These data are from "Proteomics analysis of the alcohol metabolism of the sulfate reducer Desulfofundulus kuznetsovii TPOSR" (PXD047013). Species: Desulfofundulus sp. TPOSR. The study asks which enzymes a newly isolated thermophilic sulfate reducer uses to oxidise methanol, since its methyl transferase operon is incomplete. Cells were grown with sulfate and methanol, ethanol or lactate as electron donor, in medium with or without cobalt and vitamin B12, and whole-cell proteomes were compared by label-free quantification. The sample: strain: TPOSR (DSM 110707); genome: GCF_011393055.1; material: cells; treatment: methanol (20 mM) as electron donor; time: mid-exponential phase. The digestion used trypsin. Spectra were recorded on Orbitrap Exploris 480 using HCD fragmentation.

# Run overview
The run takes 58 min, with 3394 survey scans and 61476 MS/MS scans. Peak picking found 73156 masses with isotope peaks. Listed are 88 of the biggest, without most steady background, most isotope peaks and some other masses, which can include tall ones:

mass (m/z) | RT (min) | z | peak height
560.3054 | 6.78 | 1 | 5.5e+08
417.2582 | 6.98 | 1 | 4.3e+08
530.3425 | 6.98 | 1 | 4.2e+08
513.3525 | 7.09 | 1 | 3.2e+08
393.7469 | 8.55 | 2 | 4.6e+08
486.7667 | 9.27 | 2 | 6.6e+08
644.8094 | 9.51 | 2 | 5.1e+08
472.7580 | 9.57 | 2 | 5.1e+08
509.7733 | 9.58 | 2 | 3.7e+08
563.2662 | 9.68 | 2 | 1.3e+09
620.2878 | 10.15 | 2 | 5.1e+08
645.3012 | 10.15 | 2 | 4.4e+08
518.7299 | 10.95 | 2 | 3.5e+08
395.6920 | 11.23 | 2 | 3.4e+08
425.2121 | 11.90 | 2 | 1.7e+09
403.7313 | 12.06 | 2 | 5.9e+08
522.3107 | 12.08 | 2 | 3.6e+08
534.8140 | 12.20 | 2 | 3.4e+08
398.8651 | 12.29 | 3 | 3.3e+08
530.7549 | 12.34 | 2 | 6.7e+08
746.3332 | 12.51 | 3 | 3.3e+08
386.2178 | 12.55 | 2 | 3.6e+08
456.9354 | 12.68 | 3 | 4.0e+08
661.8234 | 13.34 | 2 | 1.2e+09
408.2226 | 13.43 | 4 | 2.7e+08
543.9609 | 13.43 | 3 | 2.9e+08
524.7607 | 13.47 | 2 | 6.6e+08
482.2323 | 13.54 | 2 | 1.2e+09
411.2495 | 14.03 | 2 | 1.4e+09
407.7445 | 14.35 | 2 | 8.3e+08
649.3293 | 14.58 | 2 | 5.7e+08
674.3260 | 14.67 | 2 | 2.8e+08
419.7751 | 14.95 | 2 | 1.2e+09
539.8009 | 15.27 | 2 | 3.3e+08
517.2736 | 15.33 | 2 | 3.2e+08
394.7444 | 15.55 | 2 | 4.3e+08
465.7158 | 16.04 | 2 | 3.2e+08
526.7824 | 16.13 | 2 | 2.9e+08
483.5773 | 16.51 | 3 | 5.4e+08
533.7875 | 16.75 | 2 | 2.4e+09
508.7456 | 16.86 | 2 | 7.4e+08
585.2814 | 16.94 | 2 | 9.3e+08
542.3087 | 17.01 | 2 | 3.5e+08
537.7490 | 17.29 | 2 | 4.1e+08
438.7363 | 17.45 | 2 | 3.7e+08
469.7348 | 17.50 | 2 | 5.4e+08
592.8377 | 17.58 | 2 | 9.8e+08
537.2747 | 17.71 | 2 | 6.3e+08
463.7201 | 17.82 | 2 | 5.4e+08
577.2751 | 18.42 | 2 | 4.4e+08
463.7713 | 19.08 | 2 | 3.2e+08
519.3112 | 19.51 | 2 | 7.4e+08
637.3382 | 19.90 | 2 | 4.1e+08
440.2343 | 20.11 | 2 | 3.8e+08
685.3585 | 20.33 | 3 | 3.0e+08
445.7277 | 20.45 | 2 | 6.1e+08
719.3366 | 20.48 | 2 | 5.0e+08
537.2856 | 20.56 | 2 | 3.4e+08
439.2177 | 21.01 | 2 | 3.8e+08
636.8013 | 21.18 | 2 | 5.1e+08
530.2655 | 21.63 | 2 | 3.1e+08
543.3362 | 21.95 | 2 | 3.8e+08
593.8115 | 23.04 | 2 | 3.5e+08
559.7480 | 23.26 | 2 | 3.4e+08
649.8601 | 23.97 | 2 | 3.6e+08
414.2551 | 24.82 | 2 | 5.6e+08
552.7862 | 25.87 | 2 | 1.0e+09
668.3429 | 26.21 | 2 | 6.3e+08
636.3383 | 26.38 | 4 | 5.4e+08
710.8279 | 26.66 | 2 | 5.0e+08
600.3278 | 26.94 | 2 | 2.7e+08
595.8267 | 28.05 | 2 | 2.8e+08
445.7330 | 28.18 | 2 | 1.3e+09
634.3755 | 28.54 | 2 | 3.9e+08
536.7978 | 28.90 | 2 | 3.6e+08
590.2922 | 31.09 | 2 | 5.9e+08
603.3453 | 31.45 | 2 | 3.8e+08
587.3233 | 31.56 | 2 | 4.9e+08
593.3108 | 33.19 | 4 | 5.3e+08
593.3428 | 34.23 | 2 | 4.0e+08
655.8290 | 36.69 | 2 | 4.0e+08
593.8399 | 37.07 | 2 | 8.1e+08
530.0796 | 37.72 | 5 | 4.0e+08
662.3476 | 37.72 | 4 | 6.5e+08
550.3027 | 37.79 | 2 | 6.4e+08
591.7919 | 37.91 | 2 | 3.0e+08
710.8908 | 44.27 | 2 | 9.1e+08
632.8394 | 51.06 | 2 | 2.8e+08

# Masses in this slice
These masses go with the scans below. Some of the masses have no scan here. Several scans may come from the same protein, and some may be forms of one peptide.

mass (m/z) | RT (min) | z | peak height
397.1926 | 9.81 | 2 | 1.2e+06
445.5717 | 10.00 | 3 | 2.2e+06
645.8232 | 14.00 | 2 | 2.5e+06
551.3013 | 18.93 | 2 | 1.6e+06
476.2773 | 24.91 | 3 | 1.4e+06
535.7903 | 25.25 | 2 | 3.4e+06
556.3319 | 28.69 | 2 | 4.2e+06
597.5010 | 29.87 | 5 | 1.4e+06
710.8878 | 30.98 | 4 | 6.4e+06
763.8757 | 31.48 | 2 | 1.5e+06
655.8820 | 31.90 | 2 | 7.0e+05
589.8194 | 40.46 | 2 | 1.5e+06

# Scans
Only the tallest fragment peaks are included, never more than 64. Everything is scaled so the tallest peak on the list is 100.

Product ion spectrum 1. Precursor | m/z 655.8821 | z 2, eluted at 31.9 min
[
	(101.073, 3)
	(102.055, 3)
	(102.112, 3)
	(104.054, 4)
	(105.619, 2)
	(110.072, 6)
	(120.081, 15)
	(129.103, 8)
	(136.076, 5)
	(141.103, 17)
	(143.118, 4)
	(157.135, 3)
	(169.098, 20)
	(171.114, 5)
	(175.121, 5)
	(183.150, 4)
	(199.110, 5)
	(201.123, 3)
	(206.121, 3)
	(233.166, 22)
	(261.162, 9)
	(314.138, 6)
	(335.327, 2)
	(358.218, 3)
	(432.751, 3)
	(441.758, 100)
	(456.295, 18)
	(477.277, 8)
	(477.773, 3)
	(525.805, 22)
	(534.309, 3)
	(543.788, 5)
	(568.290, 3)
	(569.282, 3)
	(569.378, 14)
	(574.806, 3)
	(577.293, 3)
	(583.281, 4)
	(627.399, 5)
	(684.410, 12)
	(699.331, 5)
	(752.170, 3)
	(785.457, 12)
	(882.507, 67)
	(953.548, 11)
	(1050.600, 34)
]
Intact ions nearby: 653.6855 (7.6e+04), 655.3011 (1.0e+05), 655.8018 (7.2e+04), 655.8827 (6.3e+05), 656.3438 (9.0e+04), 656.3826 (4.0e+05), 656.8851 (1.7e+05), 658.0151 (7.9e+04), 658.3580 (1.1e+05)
First choice: FLPAPTDIPAIR - almost certain, 99%
From: Elongation factor G (fusA, A0A1M6LYS9, Desulfofundulus thermosubterraneus)
Fragment annotation:
[
	(101.073, 3) none
	(102.055, 3) none
	(102.112, 3) none
	(104.054, 4) none
	(105.619, 2) none
	(110.072, 6) none
	(120.081, 15) immonium F
	(129.103, 8) none
	(136.076, 5) none
	(141.103, 17) internal PA-CO
	(143.118, 4) none
	(157.135, 3) none
	(169.098, 20) internal PA
	(171.114, 5) internal PT-CO
	(175.121, 5) y1
	(183.150, 4) none
	(199.110, 5) internal PT
	(201.123, 3) none
	(206.121, 3) none
	(233.166, 22) a2
	(261.162, 9) b2
	(314.138, 6) internal PTD
	(335.327, 2) none
	(358.218, 3) b3
	(432.751, 3) y8-H2O^2
	(441.758, 100) y8^2
	(456.295, 18) y4
	(477.277, 8) y9^2
	(477.773, 3) none
	(525.805, 22) y10^2
	(534.309, 3) none
	(543.788, 5) none
	(568.290, 3) none
	(569.282, 3) none
	(569.378, 14) y5
	(574.806, 3) none
	(577.293, 3) none
	(583.281, 4) none
	(627.399, 5) none
	(684.410, 12) y6
	(699.331, 5) none
	(752.170, 3) none
	(785.457, 12) y7
	(882.507, 67) y8
	(953.548, 11) y9
	(1050.600, 34) y10
]

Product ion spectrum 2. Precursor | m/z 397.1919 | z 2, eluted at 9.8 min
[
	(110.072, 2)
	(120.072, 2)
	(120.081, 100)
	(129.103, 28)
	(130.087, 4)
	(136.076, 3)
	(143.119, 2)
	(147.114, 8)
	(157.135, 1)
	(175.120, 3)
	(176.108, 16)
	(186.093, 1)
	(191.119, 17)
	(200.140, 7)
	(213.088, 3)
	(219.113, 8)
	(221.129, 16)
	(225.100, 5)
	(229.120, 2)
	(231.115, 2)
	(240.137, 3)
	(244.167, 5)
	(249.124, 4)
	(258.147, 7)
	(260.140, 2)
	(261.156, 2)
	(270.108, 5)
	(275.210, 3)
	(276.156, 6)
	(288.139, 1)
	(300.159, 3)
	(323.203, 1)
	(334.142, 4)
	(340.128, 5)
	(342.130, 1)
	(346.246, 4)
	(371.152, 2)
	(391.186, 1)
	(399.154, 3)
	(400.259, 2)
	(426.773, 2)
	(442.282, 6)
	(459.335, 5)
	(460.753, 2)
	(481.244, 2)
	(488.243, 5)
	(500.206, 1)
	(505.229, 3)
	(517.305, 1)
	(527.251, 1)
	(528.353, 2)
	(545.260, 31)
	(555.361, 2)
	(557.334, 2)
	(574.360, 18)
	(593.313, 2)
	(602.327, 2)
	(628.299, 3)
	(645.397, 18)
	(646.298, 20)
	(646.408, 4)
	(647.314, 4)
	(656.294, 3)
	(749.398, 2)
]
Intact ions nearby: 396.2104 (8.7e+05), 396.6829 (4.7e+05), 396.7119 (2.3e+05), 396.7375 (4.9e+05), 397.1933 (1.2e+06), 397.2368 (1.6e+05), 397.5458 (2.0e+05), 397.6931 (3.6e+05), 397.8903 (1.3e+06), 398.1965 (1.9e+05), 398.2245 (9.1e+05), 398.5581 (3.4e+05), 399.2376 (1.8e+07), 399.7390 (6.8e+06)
First choice: FTGPDEK - almost certain, 99%
From: 3-phosphoshikimate 1-carboxyvinyltransferase (aroA, A0A1M6HH97, Desulfofundulus thermosubterraneus)
Fragment annotation:
[
	(110.072, 2) none
	(120.072, 2) none
	(120.081, 100) immonium F
	(129.103, 28) y1-H2O
	(130.087, 4) y1-NH3
	(136.076, 3) none
	(143.119, 2) none
	(147.114, 8) y1
	(157.135, 1) none
	(175.120, 3) none
	(176.108, 16) none
	(186.093, 1) none
	(191.119, 17) none
	(200.140, 7) none
	(213.088, 3) internal PD
	(219.113, 8) none
	(221.129, 16) a2
	(225.100, 5) none
	(229.120, 2) none
	(231.115, 2) b2-H2O
	(240.137, 3) none
	(244.167, 5) none
	(249.124, 4) b2
	(258.147, 7) y2-H2O
	(260.140, 2) none
	(261.156, 2) none
	(270.108, 5) internal GPD
	(275.210, 3) none
	(276.156, 6) y2
	(288.139, 1) b3-H2O
	(300.159, 3) none
	(323.203, 1) none
	(334.142, 4) none
	(340.128, 5) none
	(342.130, 1) internal PDE
	(346.246, 4) none
	(371.152, 2) none
	(391.186, 1) y3
	(399.154, 3) internal GPDE
	(400.259, 2) none
	(426.773, 2) none
	(442.282, 6) none
	(459.335, 5) none
	(460.753, 2) none
	(481.244, 2) none
	(488.243, 5) y4
	(500.206, 1) none
	(505.229, 3) none
	(517.305, 1) none
	(527.251, 1) y5-H2O
	(528.353, 2) none
	(545.260, 31) y5
	(555.361, 2) none
	(557.334, 2) none
	(574.360, 18) none
	(593.313, 2) none
	(602.327, 2) none
	(628.299, 3) y6-H2O
	(645.397, 18) none
	(646.298, 20) y6
	(646.408, 4) none
	(647.314, 4) none
	(656.294, 3) none
	(749.398, 2) none
]

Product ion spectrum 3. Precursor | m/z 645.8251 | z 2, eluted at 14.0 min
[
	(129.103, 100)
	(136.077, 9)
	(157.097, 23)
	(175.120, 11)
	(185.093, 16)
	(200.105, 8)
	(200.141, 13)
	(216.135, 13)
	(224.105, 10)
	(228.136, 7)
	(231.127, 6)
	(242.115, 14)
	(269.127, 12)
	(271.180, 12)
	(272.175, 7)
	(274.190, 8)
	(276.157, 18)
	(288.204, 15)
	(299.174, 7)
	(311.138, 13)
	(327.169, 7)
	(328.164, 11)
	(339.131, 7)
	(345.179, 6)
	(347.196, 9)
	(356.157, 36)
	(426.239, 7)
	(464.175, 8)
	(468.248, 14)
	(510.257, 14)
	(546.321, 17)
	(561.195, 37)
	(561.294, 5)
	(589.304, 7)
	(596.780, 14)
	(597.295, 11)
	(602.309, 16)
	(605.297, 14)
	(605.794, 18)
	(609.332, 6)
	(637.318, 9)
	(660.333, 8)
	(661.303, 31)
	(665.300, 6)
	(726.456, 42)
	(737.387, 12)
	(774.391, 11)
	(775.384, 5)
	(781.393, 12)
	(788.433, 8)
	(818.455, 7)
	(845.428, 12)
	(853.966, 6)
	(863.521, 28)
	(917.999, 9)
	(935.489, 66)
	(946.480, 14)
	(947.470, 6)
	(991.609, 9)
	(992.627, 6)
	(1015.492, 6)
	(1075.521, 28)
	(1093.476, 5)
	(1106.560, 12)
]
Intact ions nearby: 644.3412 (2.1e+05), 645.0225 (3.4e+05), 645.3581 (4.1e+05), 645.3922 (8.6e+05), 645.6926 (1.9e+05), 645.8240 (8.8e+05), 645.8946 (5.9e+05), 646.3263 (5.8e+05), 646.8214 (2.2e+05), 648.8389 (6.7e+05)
First choice: SKETAIPED(+14.02)MR - more likely than not, 70% / SKETAIPE(+14.02)DMR - less likely, 20%
From: a variant or close relative of Elongation factor G (fusA, A0A1M6LYS9, Desulfofundulus thermosubterraneus)
Fragment annotation under the best match:
[
	(129.103, 100) none
	(136.077, 9) none
	(157.097, 23) none
	(175.120, 11) y1
	(185.093, 16) none
	(200.105, 8) none
	(200.141, 13) none
	(216.135, 13) b2
	(224.105, 10) none
	(228.136, 7) none
	(231.127, 6) none
	(242.115, 14) none
	(269.127, 12) none
	(271.180, 12) none
	(272.175, 7) none
	(274.190, 8) none
	(276.157, 18) none
	(288.204, 15) none
	(299.174, 7) none
	(311.138, 13) none
	(327.169, 7) b3-H2O
	(328.164, 11) none
	(339.131, 7) none
	(345.179, 6) b3
	(347.196, 9) none
	(356.157, 36) none
	(426.239, 7) none
	(464.175, 8) none
	(468.248, 14) none
	(510.257, 14) none
	(546.321, 17) none
	(561.195, 37) none
	(561.294, 5) none
	(589.304, 7) none
	(596.780, 14) none
	(597.295, 11) none
	(602.309, 16) y10^2
	(605.297, 14) none
	(605.794, 18) none
	(609.332, 6) none
	(637.318, 9) p-NH3^2
	(660.333, 8) none
	(661.303, 31) y5
	(665.300, 6) none
	(726.456, 42) none
	(737.387, 12) none
	(774.391, 11) y6
	(775.384, 5) none
	(781.393, 12) none
	(788.433, 8) none
	(818.455, 7) none
	(845.428, 12) y7
	(853.966, 6) none
	(863.521, 28) none
	(917.999, 9) none
	(935.489, 66) none
	(946.480, 14) y8
	(947.470, 6) none
	(991.609, 9) none
	(992.627, 6) none
	(1015.492, 6) none
	(1075.521, 28) y9
	(1093.476, 5) none
	(1106.560, 12) none
]

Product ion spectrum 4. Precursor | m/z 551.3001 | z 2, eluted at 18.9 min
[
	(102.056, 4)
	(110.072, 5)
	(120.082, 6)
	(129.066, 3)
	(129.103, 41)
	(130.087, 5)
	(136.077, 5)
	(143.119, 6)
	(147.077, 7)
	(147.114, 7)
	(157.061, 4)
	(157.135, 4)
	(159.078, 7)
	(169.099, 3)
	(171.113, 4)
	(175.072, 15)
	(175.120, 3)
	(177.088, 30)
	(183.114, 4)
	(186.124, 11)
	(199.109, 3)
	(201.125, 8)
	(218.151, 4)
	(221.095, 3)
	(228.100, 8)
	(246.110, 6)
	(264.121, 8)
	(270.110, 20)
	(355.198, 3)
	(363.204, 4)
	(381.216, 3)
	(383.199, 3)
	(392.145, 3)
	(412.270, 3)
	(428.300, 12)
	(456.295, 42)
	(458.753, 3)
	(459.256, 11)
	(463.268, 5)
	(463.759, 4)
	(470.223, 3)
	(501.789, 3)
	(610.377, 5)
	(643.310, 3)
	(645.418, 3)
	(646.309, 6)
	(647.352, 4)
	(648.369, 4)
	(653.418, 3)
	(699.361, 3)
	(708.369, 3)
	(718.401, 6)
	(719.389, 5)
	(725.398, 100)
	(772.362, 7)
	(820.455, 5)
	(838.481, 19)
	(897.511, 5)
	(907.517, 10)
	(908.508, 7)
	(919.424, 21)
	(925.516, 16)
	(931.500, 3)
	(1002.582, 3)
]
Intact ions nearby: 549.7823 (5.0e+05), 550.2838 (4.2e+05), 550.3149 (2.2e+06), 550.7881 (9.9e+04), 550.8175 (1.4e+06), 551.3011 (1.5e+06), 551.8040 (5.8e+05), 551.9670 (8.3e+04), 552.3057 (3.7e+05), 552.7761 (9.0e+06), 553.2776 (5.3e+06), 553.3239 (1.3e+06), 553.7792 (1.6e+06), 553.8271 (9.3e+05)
First choice: RVTVPGDISSA - almost certain, 98%
From: 3-phosphoshikimate 1-carboxyvinyltransferase (aroA, A0A1M6HH97, Desulfofundulus thermosubterraneus)
Fragment annotation:
[
	(102.056, 4) none
	(110.072, 5) none
	(120.082, 6) none
	(129.066, 3) none
	(129.103, 41) none
	(130.087, 5) none
	(136.077, 5) none
	(143.119, 6) none
	(147.077, 7) internal SS-CO
	(147.114, 7) none
	(157.061, 4) internal SS-H2O
	(157.135, 4) none
	(159.078, 7) y2-H2O
	(169.099, 3) none
	(171.113, 4) none
	(175.072, 15) internal SS
	(175.120, 3) none
	(177.088, 30) y2
	(183.114, 4) internal VT-H2O
	(186.124, 11) none
	(199.109, 3) none
	(201.125, 8) internal VT
	(218.151, 4) none
	(221.095, 3) none
	(228.100, 8) none
	(246.110, 6) y3-H2O
	(264.121, 8) y3
	(270.110, 20) internal PGD
	(355.198, 3) internal TVPG
	(363.204, 4) b7^2
	(381.216, 3) none
	(383.199, 3) none
	(392.145, 3) none
	(412.270, 3) none
	(428.300, 12) a4
	(456.295, 42) b4
	(458.753, 3) none
	(459.256, 11) none
	(463.268, 5) b9^2
	(463.759, 4) none
	(470.223, 3) none
	(501.789, 3) none
	(610.377, 5) b6
	(643.310, 3) none
	(645.418, 3) none
	(646.309, 6) y7
	(647.352, 4) none
	(648.369, 4) none
	(653.418, 3) none
	(699.361, 3) none
	(708.369, 3) b7-NH3
	(718.401, 6) none
	(719.389, 5) none
	(725.398, 100) b7
	(772.362, 7) none
	(820.455, 5) none
	(838.481, 19) b8
	(897.511, 5) none
	(907.517, 10) b9-H2O
	(908.508, 7) none
	(919.424, 21) none
	(925.516, 16) b9
	(931.500, 3) none
	(1002.582, 3) none
]

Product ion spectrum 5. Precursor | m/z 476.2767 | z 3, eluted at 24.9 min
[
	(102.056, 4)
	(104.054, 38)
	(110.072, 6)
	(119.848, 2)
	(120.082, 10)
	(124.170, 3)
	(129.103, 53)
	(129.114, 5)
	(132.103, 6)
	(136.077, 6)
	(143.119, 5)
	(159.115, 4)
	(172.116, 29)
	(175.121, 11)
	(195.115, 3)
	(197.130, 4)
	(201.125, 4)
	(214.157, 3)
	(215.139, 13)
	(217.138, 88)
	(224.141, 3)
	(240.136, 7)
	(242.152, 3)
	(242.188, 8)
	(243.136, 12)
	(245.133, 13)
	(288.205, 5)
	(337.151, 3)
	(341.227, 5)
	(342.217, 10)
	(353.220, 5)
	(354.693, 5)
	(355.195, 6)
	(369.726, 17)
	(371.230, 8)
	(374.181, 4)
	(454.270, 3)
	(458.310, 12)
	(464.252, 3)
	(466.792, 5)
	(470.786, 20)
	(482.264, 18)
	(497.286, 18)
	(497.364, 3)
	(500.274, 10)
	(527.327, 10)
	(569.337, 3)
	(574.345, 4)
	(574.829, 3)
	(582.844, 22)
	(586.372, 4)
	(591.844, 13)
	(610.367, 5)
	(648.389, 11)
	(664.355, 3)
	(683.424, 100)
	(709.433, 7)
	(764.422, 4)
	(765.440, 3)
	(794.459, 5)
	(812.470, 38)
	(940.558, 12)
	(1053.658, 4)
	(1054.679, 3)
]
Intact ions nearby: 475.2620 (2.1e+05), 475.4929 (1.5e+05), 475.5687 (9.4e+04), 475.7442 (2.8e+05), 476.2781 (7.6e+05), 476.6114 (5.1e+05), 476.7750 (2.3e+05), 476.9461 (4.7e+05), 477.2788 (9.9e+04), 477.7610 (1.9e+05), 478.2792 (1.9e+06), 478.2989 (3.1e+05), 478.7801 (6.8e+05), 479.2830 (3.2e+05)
First choice: no peptide assigned

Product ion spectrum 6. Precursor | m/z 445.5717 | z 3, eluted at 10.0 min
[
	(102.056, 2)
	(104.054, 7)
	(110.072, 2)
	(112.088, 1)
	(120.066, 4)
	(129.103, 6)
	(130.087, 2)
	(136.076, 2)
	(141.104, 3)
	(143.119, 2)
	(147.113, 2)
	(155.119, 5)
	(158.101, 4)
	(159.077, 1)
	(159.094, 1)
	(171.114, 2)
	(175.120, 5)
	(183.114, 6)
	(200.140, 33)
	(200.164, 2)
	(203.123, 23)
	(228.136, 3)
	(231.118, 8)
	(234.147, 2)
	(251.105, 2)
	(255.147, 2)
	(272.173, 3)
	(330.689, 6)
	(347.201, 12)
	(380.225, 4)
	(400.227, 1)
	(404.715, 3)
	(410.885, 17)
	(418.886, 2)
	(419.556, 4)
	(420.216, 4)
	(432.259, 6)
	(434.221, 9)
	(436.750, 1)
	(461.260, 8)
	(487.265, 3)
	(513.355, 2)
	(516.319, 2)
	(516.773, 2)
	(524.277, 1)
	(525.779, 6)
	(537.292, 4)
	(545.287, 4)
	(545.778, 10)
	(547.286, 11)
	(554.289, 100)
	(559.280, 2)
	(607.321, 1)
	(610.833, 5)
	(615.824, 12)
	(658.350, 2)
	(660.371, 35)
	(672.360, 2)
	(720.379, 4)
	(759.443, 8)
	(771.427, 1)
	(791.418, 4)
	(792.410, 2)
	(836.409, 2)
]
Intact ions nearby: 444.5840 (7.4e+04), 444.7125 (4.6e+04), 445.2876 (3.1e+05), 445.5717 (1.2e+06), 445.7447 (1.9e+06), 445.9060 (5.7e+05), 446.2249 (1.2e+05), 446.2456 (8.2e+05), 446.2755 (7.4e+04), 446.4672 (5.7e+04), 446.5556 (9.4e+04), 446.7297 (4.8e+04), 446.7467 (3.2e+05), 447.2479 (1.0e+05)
First choice: NIGEIDRHQPR - almost certain, 99%
From: Glutamate 2,3-aminomutase (SAMN02745219_00692, A0A1M6CJ87, Desulfofundulus thermosubterraneus)
Fragment annotation:
[
	(102.056, 2) immonium E
	(104.054, 7) none
	(110.072, 2) immonium H
	(112.088, 1) immonium R-NH3
	(120.066, 4) none
	(129.103, 6) none
	(130.087, 2) none
	(136.076, 2) none
	(141.104, 3) none
	(143.119, 2) internal IG-CO
	(147.113, 2) none
	(155.119, 5) none
	(158.101, 4) none
	(159.077, 1) none
	(159.094, 1) none
	(171.114, 2) internal IG
	(175.120, 5) y1
	(183.114, 6) none
	(200.140, 33) a2
	(200.164, 2) none
	(203.123, 23) none
	(228.136, 3) b2
	(231.118, 8) none
	(234.147, 2) none
	(251.105, 2) none
	(255.147, 2) y2-NH3
	(272.173, 3) y2
	(330.689, 6) none
	(347.201, 12) y5^2
	(380.225, 4) none
	(400.227, 1) none
	(404.715, 3) y6^2
	(410.885, 17) none
	(418.886, 2) none
	(419.556, 4) none
	(420.216, 4) none
	(432.259, 6) none
	(434.221, 9) none
	(436.750, 1) none
	(461.260, 8) y7^2
	(487.265, 3) none
	(513.355, 2) none
	(516.319, 2) none
	(516.773, 2) y8-H2O^2
	(524.277, 1) none
	(525.779, 6) y8^2
	(537.292, 4) y4
	(545.287, 4) y9-H2O^2
	(545.778, 10) y9-NH3^2
	(547.286, 11) none
	(554.289, 100) y9^2
	(559.280, 2) none
	(607.321, 1) none
	(610.833, 5) y10^2
	(615.824, 12) none
	(658.350, 2) none
	(660.371, 35) none
	(672.360, 2) none
	(720.379, 4) none
	(759.443, 8) none
	(771.427, 1) none
	(791.418, 4) none
	(792.410, 2) none
	(836.409, 2) none
]

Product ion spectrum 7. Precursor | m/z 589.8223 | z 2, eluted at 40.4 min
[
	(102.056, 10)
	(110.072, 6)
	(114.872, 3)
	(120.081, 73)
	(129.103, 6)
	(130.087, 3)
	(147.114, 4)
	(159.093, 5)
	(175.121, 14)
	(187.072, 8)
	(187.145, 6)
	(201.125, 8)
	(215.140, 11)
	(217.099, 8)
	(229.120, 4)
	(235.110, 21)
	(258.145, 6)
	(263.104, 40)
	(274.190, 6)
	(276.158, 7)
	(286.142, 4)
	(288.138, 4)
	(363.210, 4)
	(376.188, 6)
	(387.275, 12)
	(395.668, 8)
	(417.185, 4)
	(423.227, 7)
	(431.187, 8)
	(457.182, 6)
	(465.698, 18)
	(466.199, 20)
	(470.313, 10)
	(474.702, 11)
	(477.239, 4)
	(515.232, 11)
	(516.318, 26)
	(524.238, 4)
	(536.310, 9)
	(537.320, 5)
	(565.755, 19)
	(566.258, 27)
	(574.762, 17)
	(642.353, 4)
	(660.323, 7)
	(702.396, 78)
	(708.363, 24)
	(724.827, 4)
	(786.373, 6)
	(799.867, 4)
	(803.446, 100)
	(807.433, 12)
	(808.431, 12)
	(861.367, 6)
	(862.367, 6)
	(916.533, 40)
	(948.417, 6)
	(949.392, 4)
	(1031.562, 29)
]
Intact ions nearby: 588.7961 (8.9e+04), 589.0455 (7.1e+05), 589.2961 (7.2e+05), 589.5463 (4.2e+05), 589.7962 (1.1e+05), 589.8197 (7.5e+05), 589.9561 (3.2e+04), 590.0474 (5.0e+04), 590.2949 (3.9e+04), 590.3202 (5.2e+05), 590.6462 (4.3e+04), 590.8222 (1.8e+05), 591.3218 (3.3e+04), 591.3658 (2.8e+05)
First choice: FDITWELVR - highly likely, 90%
From: SipL SPOCS domain-containing protein (SAMN02745219_03232, A0A1M6LSZ6, Desulfofundulus thermosubterraneus)
Fragment annotation:
[
	(102.056, 10) immonium E
	(110.072, 6) none
	(114.872, 3) none
	(120.081, 73) immonium F
	(129.103, 6) none
	(130.087, 3) none
	(147.114, 4) none
	(159.093, 5) immonium W
	(175.121, 14) y1
	(187.072, 8) none
	(187.145, 6) internal IT-CO
	(201.125, 8) internal DI-CO
	(215.140, 11) internal IT
	(217.099, 8) none
	(229.120, 4) internal DI
	(235.110, 21) a2
	(258.145, 6) none
	(263.104, 40) b2
	(274.190, 6) y2
	(276.158, 7) none
	(286.142, 4) none
	(288.138, 4) internal TW
	(363.210, 4) none
	(376.188, 6) b3
	(387.275, 12) y3
	(395.668, 8) none
	(417.185, 4) none
	(423.227, 7) none
	(431.187, 8) none
	(457.182, 6) none
	(465.698, 18) none
	(466.199, 20) none
	(470.313, 10) none
	(474.702, 11) none
	(477.239, 4) b4
	(515.232, 11) none
	(516.318, 26) y4
	(524.238, 4) none
	(536.310, 9) none
	(537.320, 5) none
	(565.755, 19) none
	(566.258, 27) none
	(574.762, 17) none
	(642.353, 4) none
	(660.323, 7) none
	(702.396, 78) y5
	(708.363, 24) none
	(724.827, 4) none
	(786.373, 6) none
	(799.867, 4) none
	(803.446, 100) y6
	(807.433, 12) none
	(808.431, 12) none
	(861.367, 6) none
	(862.367, 6) none
	(916.533, 40) y7
	(948.417, 6) none
	(949.392, 4) none
	(1031.562, 29) y8
]

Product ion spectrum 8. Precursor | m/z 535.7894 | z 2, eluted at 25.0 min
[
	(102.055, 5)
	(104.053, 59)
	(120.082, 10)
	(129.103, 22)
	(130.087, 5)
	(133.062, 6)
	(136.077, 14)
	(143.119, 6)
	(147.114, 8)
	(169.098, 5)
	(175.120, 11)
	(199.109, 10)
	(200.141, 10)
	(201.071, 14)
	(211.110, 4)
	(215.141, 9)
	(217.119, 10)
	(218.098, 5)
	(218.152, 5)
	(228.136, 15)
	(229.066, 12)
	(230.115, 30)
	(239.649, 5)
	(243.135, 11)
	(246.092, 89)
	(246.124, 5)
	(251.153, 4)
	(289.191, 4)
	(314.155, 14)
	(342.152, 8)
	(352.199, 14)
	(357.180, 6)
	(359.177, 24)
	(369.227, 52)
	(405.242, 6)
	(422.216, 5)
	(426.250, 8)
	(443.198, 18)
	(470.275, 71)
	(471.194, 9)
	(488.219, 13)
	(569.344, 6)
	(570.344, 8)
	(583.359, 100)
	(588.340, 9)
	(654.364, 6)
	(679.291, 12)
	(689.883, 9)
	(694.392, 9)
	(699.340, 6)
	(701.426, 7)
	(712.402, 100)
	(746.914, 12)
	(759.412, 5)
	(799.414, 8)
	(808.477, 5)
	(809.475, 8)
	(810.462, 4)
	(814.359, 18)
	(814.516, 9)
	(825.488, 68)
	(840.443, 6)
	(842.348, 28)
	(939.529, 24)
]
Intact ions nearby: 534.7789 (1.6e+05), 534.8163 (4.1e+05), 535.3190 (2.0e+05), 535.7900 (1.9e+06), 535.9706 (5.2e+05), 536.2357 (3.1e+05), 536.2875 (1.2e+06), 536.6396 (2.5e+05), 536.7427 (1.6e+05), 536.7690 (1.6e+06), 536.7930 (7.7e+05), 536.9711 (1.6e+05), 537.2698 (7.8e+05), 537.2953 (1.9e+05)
First choice: MNLEITPPR - almost certain, 99%
From: 3-phosphoshikimate 1-carboxyvinyltransferase (aroA, A0A1M6HH97, Desulfofundulus thermosubterraneus)
Fragment annotation:
[
	(102.055, 5) immonium E
	(104.053, 59) immonium M
	(120.082, 10) none
	(129.103, 22) none
	(130.087, 5) none
	(133.062, 6) none
	(136.077, 14) none
	(143.119, 6) none
	(147.114, 8) none
	(169.098, 5) none
	(175.120, 11) y1
	(199.109, 10) internal TP
	(200.141, 10) internal NL-CO
	(201.071, 14) none
	(211.110, 4) none
	(215.141, 9) internal IT
	(217.119, 10) none
	(218.098, 5) a2
	(218.152, 5) none
	(228.136, 15) internal NL
	(229.066, 12) b2-NH3
	(230.115, 30) none
	(239.649, 5) none
	(243.135, 11) internal LE
	(246.092, 89) b2
	(246.124, 5) none
	(251.153, 4) none
	(289.191, 4) none
	(314.155, 14) none
	(342.152, 8) b3-NH3
	(352.199, 14) y3-NH3
	(357.180, 6) internal NLE
	(359.177, 24) b3
	(369.227, 52) y3
	(405.242, 6) none
	(422.216, 5) none
	(426.250, 8) none
	(443.198, 18) none
	(470.275, 71) y4
	(471.194, 9) b4-NH3
	(488.219, 13) b4
	(569.344, 6) none
	(570.344, 8) none
	(583.359, 100) y5
	(588.340, 9) none
	(654.364, 6) none
	(679.291, 12) none
	(689.883, 9) none
	(694.392, 9) y6-H2O
	(699.340, 6) none
	(701.426, 7) none
	(712.402, 100) y6
	(746.914, 12) none
	(759.412, 5) none
	(799.414, 8) b7
	(808.477, 5) none
	(809.475, 8) none
	(810.462, 4) none
	(814.359, 18) none
	(814.516, 9) none
	(825.488, 68) y7
	(840.443, 6) none
	(842.348, 28) none
	(939.529, 24) y8
]

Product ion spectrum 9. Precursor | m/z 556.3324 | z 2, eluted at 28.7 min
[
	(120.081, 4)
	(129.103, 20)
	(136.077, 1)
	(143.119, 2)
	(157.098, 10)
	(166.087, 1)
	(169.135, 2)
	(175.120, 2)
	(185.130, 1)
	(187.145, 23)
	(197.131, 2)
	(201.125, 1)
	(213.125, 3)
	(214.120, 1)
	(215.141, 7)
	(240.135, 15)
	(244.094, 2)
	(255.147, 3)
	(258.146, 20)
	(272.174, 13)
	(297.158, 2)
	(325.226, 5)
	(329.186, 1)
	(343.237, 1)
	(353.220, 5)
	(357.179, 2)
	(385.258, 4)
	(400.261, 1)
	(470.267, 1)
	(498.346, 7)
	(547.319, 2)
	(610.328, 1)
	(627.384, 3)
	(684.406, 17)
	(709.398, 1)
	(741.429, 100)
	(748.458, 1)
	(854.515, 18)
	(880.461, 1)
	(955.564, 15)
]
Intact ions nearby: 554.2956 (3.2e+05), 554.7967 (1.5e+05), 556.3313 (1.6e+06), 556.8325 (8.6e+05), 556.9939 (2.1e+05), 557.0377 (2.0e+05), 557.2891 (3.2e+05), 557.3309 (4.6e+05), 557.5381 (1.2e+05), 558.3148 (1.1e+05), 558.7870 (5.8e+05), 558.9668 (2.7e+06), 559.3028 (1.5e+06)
First choice: GVTIGGELIPR - almost certain, 99%
From: 3-phosphoshikimate 1-carboxyvinyltransferase (aroA, A0A1M6HH97, Desulfofundulus thermosubterraneus)
Fragment annotation:
[
	(120.081, 4) none
	(129.103, 20) a2
	(136.077, 1) none
	(143.119, 2) none
	(157.098, 10) b2
	(166.087, 1) none
	(169.135, 2) none
	(175.120, 2) y1
	(185.130, 1) none
	(187.145, 23) internal TI-CO
	(197.131, 2) internal TI-H2O
	(201.125, 1) internal VT
	(213.125, 3) none
	(214.120, 1) none
	(215.141, 7) internal TI
	(240.135, 15) b3-H2O
	(244.094, 2) internal GGE
	(255.147, 3) y2-NH3
	(258.146, 20) b3
	(272.174, 13) y2
	(297.158, 2) none
	(325.226, 5) none
	(329.186, 1) internal TIGG
	(343.237, 1) none
	(353.220, 5) b4-H2O
	(357.179, 2) internal IGGE
	(385.258, 4) y3
	(400.261, 1) none
	(470.267, 1) none
	(498.346, 7) y4
	(547.319, 2) p-H2O^2
	(610.328, 1) none
	(627.384, 3) y5
	(684.406, 17) y6
	(709.398, 1) b8-H2O
	(741.429, 100) y7
	(748.458, 1) none
	(854.515, 18) y8
	(880.461, 1) none
	(955.564, 15) y9
]

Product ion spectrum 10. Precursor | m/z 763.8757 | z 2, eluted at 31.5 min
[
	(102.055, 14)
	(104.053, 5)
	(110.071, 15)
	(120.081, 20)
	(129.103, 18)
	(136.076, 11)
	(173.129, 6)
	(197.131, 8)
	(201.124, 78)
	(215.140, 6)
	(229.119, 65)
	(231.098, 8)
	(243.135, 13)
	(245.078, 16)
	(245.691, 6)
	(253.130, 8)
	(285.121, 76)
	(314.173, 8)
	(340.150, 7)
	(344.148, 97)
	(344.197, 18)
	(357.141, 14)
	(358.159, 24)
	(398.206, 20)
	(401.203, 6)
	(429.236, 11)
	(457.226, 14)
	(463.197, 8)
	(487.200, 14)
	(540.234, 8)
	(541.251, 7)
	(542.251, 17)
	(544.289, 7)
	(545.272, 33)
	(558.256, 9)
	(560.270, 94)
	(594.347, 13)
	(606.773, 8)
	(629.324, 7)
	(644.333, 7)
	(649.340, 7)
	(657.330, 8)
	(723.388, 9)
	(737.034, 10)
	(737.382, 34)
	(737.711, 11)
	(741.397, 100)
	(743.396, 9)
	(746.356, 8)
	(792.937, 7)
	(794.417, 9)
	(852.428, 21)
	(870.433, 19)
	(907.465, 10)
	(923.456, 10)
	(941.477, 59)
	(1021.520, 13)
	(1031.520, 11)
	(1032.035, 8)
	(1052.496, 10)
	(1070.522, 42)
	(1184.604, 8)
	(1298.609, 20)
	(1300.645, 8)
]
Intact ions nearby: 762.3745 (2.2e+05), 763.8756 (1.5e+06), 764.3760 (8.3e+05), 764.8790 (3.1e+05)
First choice: VEDLEAEPVFIHE - almost certain, 99%
From: SipL SPOCS domain-containing protein (SAMN02745219_03232, A0A1M6LSZ6, Desulfofundulus thermosubterraneus)
Fragment annotation:
[
	(102.055, 14) immonium E
	(104.053, 5) none
	(110.071, 15) immonium H
	(120.081, 20) immonium F
	(129.103, 18) none
	(136.076, 11) none
	(173.129, 6) none
	(197.131, 8) internal PV
	(201.124, 78) a2
	(215.140, 6) internal LE-CO
	(229.119, 65) b2
	(231.098, 8) none
	(243.135, 13) internal LE
	(245.078, 16) internal ED
	(245.691, 6) none
	(253.130, 8) none
	(285.121, 76) y2
	(314.173, 8) internal LEA
	(340.150, 7) internal EDL-H2O
	(344.148, 97) b3
	(344.197, 18) internal PVF
	(357.141, 14) none
	(358.159, 24) internal EDL
	(398.206, 20) y3
	(401.203, 6) none
	(429.236, 11) a4
	(457.226, 14) b4
	(463.197, 8) none
	(487.200, 14) none
	(540.234, 8) none
	(541.251, 7) none
	(542.251, 17) none
	(544.289, 7) none
	(545.272, 33) y4
	(558.256, 9) none
	(560.270, 94) none
	(594.347, 13) internal PVFIH
	(606.773, 8) none
	(629.324, 7) none
	(644.333, 7) y5
	(649.340, 7) none
	(657.330, 8) none
	(723.388, 9) y6-H2O
	(737.034, 10) none
	(737.382, 34) none
	(737.711, 11) none
	(741.397, 100) y6
	(743.396, 9) none
	(746.356, 8) none
	(792.937, 7) none
	(794.417, 9) none
	(852.428, 21) y7-H2O
	(870.433, 19) y7
	(907.465, 10) none
	(923.456, 10) y8-H2O
	(941.477, 59) y8
	(1021.520, 13) none
	(1031.520, 11) none
	(1032.035, 8) none
	(1052.496, 10) y9-H2O
	(1070.522, 42) y9
	(1184.604, 8) none
	(1298.609, 20) y11
	(1300.645, 8) none
]

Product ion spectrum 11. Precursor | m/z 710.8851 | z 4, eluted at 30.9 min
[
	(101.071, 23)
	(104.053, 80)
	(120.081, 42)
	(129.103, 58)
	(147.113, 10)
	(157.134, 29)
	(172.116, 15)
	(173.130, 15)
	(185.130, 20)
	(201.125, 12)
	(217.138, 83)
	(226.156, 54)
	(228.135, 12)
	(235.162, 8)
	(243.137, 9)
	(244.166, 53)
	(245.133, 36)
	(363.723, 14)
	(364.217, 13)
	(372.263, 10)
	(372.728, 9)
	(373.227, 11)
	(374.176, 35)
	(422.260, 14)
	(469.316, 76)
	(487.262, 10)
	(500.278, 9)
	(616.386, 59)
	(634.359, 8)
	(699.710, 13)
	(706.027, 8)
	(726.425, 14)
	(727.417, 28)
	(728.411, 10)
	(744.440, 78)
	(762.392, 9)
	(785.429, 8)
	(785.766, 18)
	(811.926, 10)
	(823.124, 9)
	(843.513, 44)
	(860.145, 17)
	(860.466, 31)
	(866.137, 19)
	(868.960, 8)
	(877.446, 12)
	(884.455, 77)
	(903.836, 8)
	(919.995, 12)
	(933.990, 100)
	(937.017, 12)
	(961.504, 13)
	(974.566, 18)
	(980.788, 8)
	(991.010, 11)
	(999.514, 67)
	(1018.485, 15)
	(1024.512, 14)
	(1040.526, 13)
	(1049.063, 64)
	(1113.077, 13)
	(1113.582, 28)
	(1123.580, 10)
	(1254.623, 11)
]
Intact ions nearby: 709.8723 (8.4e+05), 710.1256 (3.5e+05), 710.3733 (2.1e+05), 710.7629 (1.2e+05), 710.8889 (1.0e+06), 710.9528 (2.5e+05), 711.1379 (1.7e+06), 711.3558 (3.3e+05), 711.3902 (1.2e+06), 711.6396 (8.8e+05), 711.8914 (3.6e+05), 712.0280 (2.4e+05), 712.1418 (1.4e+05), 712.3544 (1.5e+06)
First choice: none found

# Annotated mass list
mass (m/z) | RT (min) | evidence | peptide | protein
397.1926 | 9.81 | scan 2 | FTGPDEK | aroA
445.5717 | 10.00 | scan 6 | NIGEIDRHQPR | Glutamate 2,3-aminomutase (A0A1M6CJ87)
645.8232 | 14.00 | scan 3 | SKETAIPED(+14.02)MR (site uncertain) | a variant or close relative of fusA
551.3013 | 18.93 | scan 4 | RVTVPGDISSA | aroA
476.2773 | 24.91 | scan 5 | unknown | -
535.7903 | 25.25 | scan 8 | MNLEITPPR | aroA
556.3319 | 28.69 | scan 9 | GVTIGGELIPR | aroA
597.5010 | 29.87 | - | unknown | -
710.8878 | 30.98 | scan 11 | unknown | -
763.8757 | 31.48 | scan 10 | VEDLEAEPVFIHE | SipL SPOCS domain-containing protein (A0A1M6LSZ6)
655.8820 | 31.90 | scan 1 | FLPAPTDIPAIR | fusA
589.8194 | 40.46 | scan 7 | FDITWELVR | SipL SPOCS domain-containing protein (A0A1M6LSZ6)

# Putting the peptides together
- Scans 1 and 3: 2 peptides of Elongation factor G (fusA, A0A1M6LYS9, Desulfofundulus thermosubterraneus) or of its close relatives.
- Scans 2, 4, 8 and 9: 4 peptides of 3-phosphoshikimate 1-carboxyvinyltransferase (aroA, A0A1M6HH97, Desulfofundulus thermosubterraneus). These scans cover residues 1-9, 63-69, 228-238 and 303-313 of its 430 residues.
- Scans 7 and 10: 2 peptides of SipL SPOCS domain-containing protein (SAMN02745219_03232, A0A1M6LSZ6, Desulfofundulus thermosubterraneus). These scans cover residues 53-65 and 150-158 of its 359 residues.